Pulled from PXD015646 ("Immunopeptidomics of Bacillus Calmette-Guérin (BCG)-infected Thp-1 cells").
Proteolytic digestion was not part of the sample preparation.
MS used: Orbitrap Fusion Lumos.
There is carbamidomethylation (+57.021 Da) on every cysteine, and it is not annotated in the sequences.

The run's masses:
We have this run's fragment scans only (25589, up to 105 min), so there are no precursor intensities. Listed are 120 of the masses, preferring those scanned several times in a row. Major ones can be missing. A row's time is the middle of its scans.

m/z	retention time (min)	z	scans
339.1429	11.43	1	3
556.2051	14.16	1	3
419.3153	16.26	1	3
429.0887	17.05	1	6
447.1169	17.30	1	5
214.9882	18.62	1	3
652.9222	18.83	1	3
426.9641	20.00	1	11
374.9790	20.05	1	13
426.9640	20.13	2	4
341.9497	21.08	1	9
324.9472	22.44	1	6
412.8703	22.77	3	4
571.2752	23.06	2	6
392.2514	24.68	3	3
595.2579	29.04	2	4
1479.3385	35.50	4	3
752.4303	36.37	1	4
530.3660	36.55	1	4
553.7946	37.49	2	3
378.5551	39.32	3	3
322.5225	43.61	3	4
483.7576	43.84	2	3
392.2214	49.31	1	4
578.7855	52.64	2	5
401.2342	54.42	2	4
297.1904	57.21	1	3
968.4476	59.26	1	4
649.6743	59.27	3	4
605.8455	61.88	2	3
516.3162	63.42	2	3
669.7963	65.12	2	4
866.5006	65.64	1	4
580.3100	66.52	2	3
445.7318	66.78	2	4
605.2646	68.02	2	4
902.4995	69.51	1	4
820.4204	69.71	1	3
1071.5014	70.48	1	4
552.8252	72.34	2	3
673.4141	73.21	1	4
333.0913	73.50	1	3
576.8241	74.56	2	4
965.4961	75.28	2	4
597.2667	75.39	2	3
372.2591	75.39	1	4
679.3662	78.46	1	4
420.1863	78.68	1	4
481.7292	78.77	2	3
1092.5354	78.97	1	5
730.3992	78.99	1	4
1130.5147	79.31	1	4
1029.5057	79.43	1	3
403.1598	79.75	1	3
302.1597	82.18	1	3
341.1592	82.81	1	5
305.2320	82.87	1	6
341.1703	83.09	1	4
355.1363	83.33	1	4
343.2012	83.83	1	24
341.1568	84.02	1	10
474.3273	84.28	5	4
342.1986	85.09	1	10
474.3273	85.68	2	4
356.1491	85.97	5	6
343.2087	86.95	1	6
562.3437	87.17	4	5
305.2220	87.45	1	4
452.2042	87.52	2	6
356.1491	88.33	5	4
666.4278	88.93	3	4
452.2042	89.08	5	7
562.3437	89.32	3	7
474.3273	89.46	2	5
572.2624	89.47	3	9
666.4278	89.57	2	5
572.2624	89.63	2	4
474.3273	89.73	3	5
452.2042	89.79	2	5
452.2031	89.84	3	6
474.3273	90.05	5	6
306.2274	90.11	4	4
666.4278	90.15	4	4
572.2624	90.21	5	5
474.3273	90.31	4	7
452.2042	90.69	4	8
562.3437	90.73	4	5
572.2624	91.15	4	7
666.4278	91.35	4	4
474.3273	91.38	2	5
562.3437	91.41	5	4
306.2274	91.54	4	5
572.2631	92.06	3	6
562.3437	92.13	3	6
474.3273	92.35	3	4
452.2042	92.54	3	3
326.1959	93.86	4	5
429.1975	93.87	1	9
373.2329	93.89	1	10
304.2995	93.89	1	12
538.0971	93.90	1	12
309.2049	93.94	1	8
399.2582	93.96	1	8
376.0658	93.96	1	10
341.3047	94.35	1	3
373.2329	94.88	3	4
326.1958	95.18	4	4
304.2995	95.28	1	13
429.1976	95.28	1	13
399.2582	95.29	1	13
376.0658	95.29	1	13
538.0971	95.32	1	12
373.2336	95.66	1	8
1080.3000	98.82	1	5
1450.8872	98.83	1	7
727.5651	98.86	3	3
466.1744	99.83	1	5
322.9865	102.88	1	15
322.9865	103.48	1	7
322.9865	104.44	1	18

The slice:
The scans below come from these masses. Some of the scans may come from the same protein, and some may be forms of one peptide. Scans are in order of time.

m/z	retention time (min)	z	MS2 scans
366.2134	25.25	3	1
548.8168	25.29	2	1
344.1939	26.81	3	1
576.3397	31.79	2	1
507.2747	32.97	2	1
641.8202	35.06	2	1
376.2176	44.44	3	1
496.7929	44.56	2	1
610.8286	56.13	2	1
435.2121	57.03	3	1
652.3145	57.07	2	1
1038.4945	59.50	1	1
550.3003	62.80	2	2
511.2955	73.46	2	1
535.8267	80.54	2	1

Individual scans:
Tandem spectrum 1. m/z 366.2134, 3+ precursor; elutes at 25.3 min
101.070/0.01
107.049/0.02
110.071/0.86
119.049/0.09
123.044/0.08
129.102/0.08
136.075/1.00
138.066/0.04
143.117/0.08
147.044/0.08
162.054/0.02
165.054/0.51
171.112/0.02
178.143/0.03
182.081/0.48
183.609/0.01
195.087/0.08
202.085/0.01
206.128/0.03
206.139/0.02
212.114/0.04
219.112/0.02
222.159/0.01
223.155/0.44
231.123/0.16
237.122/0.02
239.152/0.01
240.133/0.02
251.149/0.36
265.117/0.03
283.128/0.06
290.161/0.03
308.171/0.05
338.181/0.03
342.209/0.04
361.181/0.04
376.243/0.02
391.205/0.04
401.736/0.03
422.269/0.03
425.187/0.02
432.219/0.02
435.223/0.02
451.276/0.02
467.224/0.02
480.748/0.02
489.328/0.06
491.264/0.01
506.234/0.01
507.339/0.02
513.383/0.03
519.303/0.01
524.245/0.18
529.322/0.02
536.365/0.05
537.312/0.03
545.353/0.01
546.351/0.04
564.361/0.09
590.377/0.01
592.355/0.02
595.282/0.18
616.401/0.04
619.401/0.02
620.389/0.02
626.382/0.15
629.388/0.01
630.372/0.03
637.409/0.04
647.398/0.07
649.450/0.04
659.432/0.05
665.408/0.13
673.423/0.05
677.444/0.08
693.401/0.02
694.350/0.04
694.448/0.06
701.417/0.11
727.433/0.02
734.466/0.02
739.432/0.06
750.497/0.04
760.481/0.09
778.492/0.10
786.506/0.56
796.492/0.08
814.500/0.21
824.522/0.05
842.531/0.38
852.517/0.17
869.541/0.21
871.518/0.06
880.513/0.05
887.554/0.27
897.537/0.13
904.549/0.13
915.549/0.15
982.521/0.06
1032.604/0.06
Sequences that fit:
#1 HLKKHGLTY | high, 99%
Protein: Transcription termination factor 2 (TTF2, Q9UNY4, Homo sapiens)
Fragment annotation:
110.071: Imm-H
136.075: Imm-Y
143.117: int GL-CO
171.112: int GL
182.081: y1+
195.087: int HG
223.155: a2+
240.133: y6+++
251.149: b2+
265.117: y2-H2O+
283.128: y2+
308.171: int HGL
342.209: b6-H2O++
435.223: y4-H2O+
451.276: int KKHG
489.328: b4-H2O+
507.339: b4+
626.382: b5-H2O+
673.423: a6+
701.417: b6+
786.506: a7+
796.492: b7-H2O+
814.500: b7+
887.554: a8+
897.537: b8-H2O+
915.549: b8+

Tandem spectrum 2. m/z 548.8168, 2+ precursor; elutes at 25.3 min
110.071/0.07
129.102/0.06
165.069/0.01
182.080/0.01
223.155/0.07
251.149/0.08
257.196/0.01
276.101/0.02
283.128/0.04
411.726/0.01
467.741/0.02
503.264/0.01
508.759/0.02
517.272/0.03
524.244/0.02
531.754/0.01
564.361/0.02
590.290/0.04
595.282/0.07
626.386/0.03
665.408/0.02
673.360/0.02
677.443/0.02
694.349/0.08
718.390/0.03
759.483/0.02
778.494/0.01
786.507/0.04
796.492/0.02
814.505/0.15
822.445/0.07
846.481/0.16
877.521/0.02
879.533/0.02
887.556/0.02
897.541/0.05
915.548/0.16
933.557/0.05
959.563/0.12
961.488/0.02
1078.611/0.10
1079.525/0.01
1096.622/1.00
The same neutral mass as scan 1, in a different charge state and at about the same time. The peaks in common include scan 1's b2+, b7+, b8+, y1+ and y2+.
Sequences that fit:
#1 HLKKHGLTY | high, 99%
Protein: Transcription termination factor 2 (TTF2, Q9UNY4, Homo sapiens)
Fragment annotation:
110.071: Imm-H
182.080: y1+
223.155: a2+
251.149: b2+
283.128: y2+
590.290: y5+
626.386: b5-H2O+
718.390: y6+
786.507: a7+
796.492: b7-H2O+
814.505: b7+
846.481: y7+
887.556: a8+
897.541: b8-H2O+
915.548: b8+
959.563: y8+
1096.622: parent+
Likely interfering peptide: M[+15.9949]QKVAGERY [z=2] - b2+ 276.101, b4+ 503.264, y4+ 524.244, y5+ 595.282, y6+ 694.349, y7+ 822.445

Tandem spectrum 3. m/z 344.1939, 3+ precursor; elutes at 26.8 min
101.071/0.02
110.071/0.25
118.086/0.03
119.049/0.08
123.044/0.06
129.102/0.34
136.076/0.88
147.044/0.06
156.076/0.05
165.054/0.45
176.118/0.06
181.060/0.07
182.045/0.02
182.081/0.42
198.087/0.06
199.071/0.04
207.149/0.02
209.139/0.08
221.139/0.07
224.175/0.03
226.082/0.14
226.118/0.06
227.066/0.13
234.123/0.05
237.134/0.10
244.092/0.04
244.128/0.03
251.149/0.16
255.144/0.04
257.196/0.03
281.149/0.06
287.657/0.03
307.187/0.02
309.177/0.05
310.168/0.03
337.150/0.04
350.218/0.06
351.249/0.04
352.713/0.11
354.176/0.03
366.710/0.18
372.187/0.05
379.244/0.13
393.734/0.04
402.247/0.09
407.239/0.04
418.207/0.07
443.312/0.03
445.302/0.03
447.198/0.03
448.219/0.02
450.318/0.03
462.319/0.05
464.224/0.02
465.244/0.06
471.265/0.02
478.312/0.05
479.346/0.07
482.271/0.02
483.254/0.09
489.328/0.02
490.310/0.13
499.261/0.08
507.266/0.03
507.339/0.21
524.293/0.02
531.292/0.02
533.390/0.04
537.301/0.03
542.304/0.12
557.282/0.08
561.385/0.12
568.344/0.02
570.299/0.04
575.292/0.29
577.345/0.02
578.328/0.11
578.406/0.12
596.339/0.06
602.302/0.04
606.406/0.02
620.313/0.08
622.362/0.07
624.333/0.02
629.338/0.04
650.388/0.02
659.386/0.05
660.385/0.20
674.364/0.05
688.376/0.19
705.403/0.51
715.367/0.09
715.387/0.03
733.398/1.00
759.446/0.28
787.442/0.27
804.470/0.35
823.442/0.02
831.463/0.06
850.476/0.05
Sequences that fit:
#1 QDKKIHVY | high, 99%
Protein: 14 kDa phosphohistidine phosphatase (PHPT1, Q9NRX4, Homo sapiens)
Fragment annotation:
101.071: a1+
110.071: Imm-H
136.076: Imm-Y
182.081: y1+
226.082: b2-H2O+
227.066: b2-NH3+
244.092: b2+
281.149: y2+
307.187: b5++
350.218: int IHV
354.176: b3-H2O+
366.710: b6-H2O++
372.187: b3+
379.244: int KIH
418.207: y3+
478.312: int KIHV
482.271: b4-H2O+
483.254: b4-NH3+
507.339: int KKIH
531.292: y4+
596.339: b5-NH3+
659.386: y5+
733.398: b6-NH3+

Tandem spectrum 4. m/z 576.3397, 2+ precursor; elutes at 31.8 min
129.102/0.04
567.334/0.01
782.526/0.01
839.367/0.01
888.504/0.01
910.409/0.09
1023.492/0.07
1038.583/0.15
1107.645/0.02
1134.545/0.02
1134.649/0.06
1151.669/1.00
Sequences that fit: not identified

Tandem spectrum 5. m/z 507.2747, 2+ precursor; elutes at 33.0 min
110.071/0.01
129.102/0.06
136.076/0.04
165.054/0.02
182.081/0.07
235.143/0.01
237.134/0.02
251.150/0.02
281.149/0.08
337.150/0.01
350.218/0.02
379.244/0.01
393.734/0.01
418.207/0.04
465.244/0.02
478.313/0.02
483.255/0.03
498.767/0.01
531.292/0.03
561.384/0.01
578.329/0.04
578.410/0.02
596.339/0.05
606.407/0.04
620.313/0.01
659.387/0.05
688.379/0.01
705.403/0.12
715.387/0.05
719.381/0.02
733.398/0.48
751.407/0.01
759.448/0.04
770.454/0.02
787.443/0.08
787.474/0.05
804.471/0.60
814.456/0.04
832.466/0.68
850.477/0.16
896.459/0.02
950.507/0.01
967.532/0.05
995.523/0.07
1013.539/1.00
Relative to scan 3, this peptide measures about 17.03 Da lighter. Shared peaks include scan 3's y1+, y2+, y3+, y4+ and y5+.
Sequences that fit:
#1 [-17.0265]-QDKKIHVY | high, 99%
Protein: 14 kDa phosphohistidine phosphatase (PHPT1, Q9NRX4, Homo sapiens)
Fragment annotation:
110.071: Imm-H
136.076: Imm-Y
182.081: y1+
237.134: int HV
251.150: int IH
281.149: y2+
337.150: b3-H2O+
350.218: int IHV
379.244: int KIH
418.207: y3+
465.244: b4-H2O+
478.313: int KIHV
483.255: b4+
531.292: y4+
578.329: b5-H2O+
596.339: b5+
659.387: y5+
705.403: a6+
715.387: b6-H2O+
733.398: b6+
770.454: y6-NH3+
787.474: y6+
804.471: a7+
814.456: b7-H2O+
832.466: b7+
1013.539: parent+

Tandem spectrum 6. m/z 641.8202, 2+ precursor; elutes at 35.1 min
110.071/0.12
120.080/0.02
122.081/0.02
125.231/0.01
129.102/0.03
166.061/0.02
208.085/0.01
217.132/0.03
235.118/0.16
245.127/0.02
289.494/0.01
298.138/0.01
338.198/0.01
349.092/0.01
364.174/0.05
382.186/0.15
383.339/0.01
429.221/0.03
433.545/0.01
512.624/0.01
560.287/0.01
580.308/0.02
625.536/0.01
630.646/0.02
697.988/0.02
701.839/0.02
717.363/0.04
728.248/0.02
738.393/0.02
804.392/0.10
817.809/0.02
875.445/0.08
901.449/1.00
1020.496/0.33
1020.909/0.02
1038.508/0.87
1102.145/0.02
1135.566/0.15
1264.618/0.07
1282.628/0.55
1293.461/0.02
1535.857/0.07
Sequences that fit:
#1 FPHPSHIERY | high, 99%
Protein: Torsin-2A (TOR2A, Q5JU69, Homo sapiens)
Fragment annotation:
110.071: Imm-H
120.080: Imm-F
217.132: a2+
235.118: int PH
245.127: b2+
364.174: b3-H2O+
382.186: b3+
580.308: y4+
717.363: y5+
804.392: y6+
901.449: y7+
1020.496: y8-H2O+
1038.508: y8+
1135.566: y9+
1282.628: parent+

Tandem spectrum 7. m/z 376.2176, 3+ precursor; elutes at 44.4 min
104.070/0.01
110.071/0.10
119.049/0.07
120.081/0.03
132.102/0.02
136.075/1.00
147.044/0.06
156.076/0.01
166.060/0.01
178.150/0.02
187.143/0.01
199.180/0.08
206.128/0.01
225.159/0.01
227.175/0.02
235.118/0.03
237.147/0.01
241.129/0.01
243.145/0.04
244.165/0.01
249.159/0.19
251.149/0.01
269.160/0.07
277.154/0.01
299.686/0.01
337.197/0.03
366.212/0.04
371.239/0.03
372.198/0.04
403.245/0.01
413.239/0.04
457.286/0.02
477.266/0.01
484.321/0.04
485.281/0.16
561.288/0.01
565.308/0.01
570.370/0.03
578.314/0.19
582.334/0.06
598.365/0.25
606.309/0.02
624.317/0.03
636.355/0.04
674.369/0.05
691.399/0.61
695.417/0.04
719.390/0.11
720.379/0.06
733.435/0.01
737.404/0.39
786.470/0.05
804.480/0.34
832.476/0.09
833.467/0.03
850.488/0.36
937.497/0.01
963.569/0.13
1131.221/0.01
Sequences that fit:
#1 YLLTRNPHL | high, 99%
Protein: NADP-dependent malic enzyme (ME1, P48163, Homo sapiens)
Fragment annotation:
110.071: Imm-H
132.102: y1+
136.075: Imm-Y
199.180: int LL-CO
227.175: int LL
235.118: int PH
249.159: a2+
251.149: y2-H2O+
269.160: y2+
277.154: b2+
366.212: y3+
371.239: int LTR
372.198: int TRN
484.321: int LLTR
485.281: int LTRN
636.355: y5+
719.390: y6-H2O+
720.379: y6-NH3+
737.404: y6+
832.476: y7-H2O+
833.467: y7-NH3+
850.488: y7+
963.569: y8+

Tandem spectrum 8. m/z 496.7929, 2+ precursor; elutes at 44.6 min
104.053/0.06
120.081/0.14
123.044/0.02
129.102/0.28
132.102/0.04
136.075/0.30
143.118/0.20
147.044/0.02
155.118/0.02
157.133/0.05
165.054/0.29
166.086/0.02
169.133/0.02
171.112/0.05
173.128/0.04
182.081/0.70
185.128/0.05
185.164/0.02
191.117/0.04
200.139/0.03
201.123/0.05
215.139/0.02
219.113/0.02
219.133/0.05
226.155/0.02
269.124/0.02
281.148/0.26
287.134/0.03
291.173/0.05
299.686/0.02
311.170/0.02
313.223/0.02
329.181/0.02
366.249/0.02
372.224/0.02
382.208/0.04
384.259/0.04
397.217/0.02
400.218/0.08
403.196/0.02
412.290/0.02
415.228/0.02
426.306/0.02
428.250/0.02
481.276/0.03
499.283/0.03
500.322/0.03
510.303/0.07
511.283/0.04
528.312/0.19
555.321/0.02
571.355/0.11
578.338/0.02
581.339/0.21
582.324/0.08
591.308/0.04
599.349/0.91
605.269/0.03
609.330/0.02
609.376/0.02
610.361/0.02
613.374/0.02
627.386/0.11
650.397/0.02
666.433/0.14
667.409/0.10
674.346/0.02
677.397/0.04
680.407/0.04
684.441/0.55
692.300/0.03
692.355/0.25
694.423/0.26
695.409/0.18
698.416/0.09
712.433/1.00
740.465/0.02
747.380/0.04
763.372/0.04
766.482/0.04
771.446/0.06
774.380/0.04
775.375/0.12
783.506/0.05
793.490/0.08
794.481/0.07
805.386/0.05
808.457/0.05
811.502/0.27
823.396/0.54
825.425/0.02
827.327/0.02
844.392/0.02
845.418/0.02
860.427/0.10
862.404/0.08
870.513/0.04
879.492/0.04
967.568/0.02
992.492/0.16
Sequences that fit:
#1 LAKANTLVY | high, 99%
Protein: DENN domain-containing protein 4B (DENND4B, O75064, Homo sapiens)
Fragment annotation:
136.075: Imm-Y
157.133: a2+
182.081: y1+
185.128: b2+
200.139: int AK
215.139: int TL
269.124: int ANT-H2O
281.148: y2+
287.134: int ANT
291.173: b6-H2O++
311.170: int NTL-H2O
313.223: b3+
329.181: int NTL
366.249: b4-H2O+
384.259: b4+
400.218: int ANTL
415.228: int KANT
428.250: int NTLV
481.276: b5-NH3+
571.355: a6+
581.339: b6-H2O+
582.324: b6-NH3+
591.308: y5-H2O+
599.349: b6+
684.441: a7+
694.423: b7-H2O+
695.409: b7-NH3+
712.433: b7+
783.506: a8+
793.490: b8-H2O+
794.481: b8-NH3+
808.457: y7+
811.502: b8+
879.492: y8+

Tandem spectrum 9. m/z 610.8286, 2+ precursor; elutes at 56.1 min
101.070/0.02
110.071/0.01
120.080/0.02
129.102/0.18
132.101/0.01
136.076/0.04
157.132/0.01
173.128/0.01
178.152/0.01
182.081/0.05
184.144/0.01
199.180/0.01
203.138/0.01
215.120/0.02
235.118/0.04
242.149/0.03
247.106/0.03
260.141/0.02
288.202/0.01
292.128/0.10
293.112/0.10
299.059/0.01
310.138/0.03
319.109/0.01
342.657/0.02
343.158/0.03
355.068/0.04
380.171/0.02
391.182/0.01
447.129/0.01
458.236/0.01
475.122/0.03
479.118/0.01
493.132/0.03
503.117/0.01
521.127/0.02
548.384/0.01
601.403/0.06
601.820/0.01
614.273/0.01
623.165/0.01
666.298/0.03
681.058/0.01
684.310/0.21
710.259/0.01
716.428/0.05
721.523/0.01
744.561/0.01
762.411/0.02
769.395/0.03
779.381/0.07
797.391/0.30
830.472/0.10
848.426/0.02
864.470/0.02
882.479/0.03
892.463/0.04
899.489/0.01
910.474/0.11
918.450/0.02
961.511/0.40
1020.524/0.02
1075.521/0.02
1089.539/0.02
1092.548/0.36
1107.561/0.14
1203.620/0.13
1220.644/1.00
Sequences that fit:
#1 KMMNDSILRL | high, 99%
Protein: Antiviral innate immune response receptor RIG-I (RIGI, O95786, Homo sapiens)
Fragment annotation:
132.101: y1+
260.141: b2+
288.202: y2+
391.182: b3+
601.403: y5+
601.820: parent-H2O++
716.428: y6+
830.472: y7+
961.511: y8+
1075.521: y9-NH3+
1089.539: b9+
1092.548: y9+
1220.644: parent+

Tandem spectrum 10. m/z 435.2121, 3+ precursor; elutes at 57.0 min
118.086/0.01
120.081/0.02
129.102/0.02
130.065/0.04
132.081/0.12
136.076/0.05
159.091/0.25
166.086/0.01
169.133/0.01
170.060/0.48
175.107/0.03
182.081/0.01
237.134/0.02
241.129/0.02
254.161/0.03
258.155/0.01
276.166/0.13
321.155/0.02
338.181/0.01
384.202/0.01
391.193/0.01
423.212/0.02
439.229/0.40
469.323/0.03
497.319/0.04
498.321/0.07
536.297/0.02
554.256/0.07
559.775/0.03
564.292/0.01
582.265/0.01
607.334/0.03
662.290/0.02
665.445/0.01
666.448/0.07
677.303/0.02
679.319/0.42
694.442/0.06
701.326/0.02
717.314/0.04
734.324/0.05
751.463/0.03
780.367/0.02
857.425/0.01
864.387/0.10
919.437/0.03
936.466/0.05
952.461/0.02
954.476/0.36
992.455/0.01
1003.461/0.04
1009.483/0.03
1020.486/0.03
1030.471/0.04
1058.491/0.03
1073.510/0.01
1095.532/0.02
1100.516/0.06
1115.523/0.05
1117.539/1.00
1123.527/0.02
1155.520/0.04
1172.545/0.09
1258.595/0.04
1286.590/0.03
Sequences that fit:
#1 WPRFYDTRY | high, 99%
Protein: 5'-3' exonuclease PLD3 (PLD3, Q8IV08, Homo sapiens)
Fragment annotation:
120.081: Imm-F
136.076: Imm-Y
159.091: Imm-W
182.081: y1+
254.161: int PR
258.155: int TR
321.155: y2-NH3+
338.181: y2+
423.212: b3-NH3+
439.229: y3+
554.256: y4+
564.292: int PRFY
582.265: int RFYD
679.319: int PRFYD
717.314: y5+
780.367: int PRFYDT
864.387: y6+
1003.461: y7-NH3+
1020.486: y7+
1100.516: y8-NH3+
1117.539: y8+

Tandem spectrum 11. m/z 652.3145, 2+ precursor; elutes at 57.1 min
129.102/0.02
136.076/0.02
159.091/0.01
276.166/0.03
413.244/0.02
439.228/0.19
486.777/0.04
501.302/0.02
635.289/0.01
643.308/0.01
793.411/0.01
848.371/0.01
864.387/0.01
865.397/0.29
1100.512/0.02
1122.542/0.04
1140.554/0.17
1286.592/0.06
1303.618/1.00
Sequences that fit:
#1 WPRFYDTRY | fairly high, 90%
Protein: 5'-3' exonuclease PLD3 (PLD3, Q8IV08, Homo sapiens)
Fragment annotation:
136.076: Imm-Y
159.091: Imm-W
439.228: y3+
643.308: parent-H2O++
848.371: b6-NH3+
864.387: y6+
865.397: b6+
1100.512: y8-NH3+
1122.542: b8+
1303.618: parent+

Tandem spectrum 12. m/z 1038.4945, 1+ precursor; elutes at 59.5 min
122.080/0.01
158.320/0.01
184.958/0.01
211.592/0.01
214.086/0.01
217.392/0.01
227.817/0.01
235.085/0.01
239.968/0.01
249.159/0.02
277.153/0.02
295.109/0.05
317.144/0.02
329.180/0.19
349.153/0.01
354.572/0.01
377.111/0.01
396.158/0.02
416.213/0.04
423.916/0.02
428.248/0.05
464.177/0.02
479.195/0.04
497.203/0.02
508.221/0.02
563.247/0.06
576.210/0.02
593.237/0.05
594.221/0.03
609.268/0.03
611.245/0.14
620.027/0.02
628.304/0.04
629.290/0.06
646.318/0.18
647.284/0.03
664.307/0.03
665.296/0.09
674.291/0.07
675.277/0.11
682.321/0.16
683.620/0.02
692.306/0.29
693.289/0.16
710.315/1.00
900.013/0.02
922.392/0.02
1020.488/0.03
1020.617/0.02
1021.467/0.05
Sequences that fit:
#1 FM[+15.9949]TTNVPNV | high, 99%
Protein: Alpha-adducin (ADD1, P35611, Homo sapiens)
Fragment annotation:
295.109: b2+
317.144: int TTN
329.180: y3+
396.158: b3+
416.213: int TTNV
428.248: y4+
464.177: int M[+15.9949]TTN
479.195: b4-H2O+
497.203: b4+
593.237: b5-H2O+
594.221: b5-NH3+
611.245: b5+
646.318: b6-CH4SO+
682.321: a6+
692.306: b6-H2O+
693.289: b6-NH3+
710.315: b6+
1021.467: parent-NH3+

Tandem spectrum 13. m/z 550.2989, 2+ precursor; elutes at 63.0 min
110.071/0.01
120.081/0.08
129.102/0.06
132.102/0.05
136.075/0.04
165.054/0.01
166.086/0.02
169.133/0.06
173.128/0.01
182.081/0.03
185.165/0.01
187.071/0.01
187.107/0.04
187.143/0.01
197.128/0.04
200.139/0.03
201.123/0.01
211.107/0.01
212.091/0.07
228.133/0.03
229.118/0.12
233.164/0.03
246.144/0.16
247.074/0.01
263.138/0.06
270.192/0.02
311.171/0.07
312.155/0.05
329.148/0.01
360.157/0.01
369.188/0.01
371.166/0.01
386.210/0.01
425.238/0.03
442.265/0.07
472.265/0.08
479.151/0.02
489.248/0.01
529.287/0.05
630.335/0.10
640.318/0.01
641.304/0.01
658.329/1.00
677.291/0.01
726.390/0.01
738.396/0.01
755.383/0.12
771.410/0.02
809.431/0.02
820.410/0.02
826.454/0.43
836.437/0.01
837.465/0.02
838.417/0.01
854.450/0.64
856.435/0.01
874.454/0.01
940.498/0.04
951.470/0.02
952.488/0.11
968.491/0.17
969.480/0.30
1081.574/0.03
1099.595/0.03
Sequences that fit:
#1 KPM[+15.9949]REPVQV | high, 99%
Protein: TNF receptor-associated factor 4 (TRAF4, Q9BUZ4, Homo sapiens)
Fragment annotation:
169.133: int PV-CO
197.128: int PV
228.133: y2-H2O+
229.118: y2-NH3+
246.144: y2+
369.188: b6-H2O++
425.238: y4-NH3+
442.265: y4+
529.287: b4+
630.335: a5+
640.318: b5-H2O+
641.304: b5-NH3+
658.329: b5+
755.383: b6+
826.454: a7+
836.437: b7-H2O+
854.450: b7+
856.435: y7-H2O+

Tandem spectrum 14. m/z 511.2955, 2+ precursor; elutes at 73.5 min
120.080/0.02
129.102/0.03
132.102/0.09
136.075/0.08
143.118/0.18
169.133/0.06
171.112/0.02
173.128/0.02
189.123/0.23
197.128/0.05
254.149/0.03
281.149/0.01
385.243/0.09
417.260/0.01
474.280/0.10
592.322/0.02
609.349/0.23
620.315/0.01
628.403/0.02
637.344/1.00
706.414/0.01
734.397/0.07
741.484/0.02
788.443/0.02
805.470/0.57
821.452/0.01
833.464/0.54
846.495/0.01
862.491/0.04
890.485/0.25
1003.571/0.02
Sequences that fit:
#1 RIFGYPVGI | high, 99%
Protein: Methylcrotonoyl-CoA carboxylase beta chain, mitochondrial (MCCC2, Q9HCC0, Homo sapiens)
Fragment annotation:
120.080: Imm-F
132.102: y1+
136.075: Imm-Y
169.133: int PV-CO
171.112: y2-H2O+
189.123: y2+
197.128: int PV
254.149: int PVG
385.243: y4+
417.260: b3+
474.280: b4+
609.349: a5+
620.315: b5-NH3+
637.344: b5+
734.397: b6+
805.470: a7+
833.464: b7+
862.491: a8+
890.485: b8+

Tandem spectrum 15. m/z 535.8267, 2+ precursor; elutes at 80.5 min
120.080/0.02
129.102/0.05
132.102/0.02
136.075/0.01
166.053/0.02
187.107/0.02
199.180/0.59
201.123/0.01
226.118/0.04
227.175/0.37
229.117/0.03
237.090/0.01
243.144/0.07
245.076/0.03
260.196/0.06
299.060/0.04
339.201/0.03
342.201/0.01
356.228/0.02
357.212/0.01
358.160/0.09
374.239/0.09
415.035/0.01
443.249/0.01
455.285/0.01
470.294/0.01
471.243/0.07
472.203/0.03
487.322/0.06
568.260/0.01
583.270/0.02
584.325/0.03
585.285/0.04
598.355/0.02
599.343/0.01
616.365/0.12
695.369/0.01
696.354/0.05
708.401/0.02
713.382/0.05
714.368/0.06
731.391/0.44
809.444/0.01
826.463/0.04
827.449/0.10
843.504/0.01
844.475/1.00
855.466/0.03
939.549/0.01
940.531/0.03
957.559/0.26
Sequences that fit:
#1 LLIDELNKL | high, 99%
Protein: Anillin (ANLN, Q9NQW6, Homo sapiens)
Fragment annotation:
132.102: y1+
199.180: a2+
201.123: int ID-CO
227.175: b2+
229.117: int ID
243.144: int NK
245.076: int DE
260.196: y2+
342.201: int LID
356.228: y3-H2O+
357.212: y3-NH3+
358.160: int IDE
374.239: y3+
455.285: b4+
470.294: y4-NH3+
471.243: int LIDE
472.203: int DELN
487.322: y4+
584.325: b5+
598.355: y5-H2O+
599.343: y5-NH3+
616.365: y5+
713.382: y6-H2O+
714.368: y6-NH3+
731.391: y6+
826.463: y7-H2O+
827.449: y7-NH3+
844.475: y7+
939.549: b8+
940.531: y8-NH3+
957.559: y8+

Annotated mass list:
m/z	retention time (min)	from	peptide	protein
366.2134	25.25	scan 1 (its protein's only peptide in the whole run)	HLKKHGLTY	TTF2 (rests on one peptide)
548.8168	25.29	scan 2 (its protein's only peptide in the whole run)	HLKKHGLTY	TTF2 (rests on one peptide)
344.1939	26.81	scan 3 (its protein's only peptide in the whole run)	QDKKIHVY	PHPT1 (rests on one peptide)
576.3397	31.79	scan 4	unassigned	-
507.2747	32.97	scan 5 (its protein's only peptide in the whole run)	[-17.0265]-QDKKIHVY	PHPT1 (rests on one peptide)
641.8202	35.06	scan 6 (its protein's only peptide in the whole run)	FPHPSHIERY	TOR2A (rests on one peptide)
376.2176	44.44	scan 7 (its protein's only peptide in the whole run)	YLLTRNPHL	ME1 (rests on one peptide)
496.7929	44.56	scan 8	LAKANTLVY	DENND4B
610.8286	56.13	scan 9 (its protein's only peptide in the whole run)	KMMNDSILRL	RIGI (rests on one peptide)
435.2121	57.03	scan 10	WPRFYDTRY	PLD3
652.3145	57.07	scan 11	WPRFYDTRY	PLD3
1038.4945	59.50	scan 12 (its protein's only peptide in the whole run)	FM[+15.9949]TTNVPNV	ADD1 (rests on one peptide)
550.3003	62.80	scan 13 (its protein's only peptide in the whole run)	KPM[+15.9949]REPVQV	TRAF4 (rests on one peptide)
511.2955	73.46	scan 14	RIFGYPVGI	MCCC2
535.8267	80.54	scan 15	LLIDELNKL	ANLN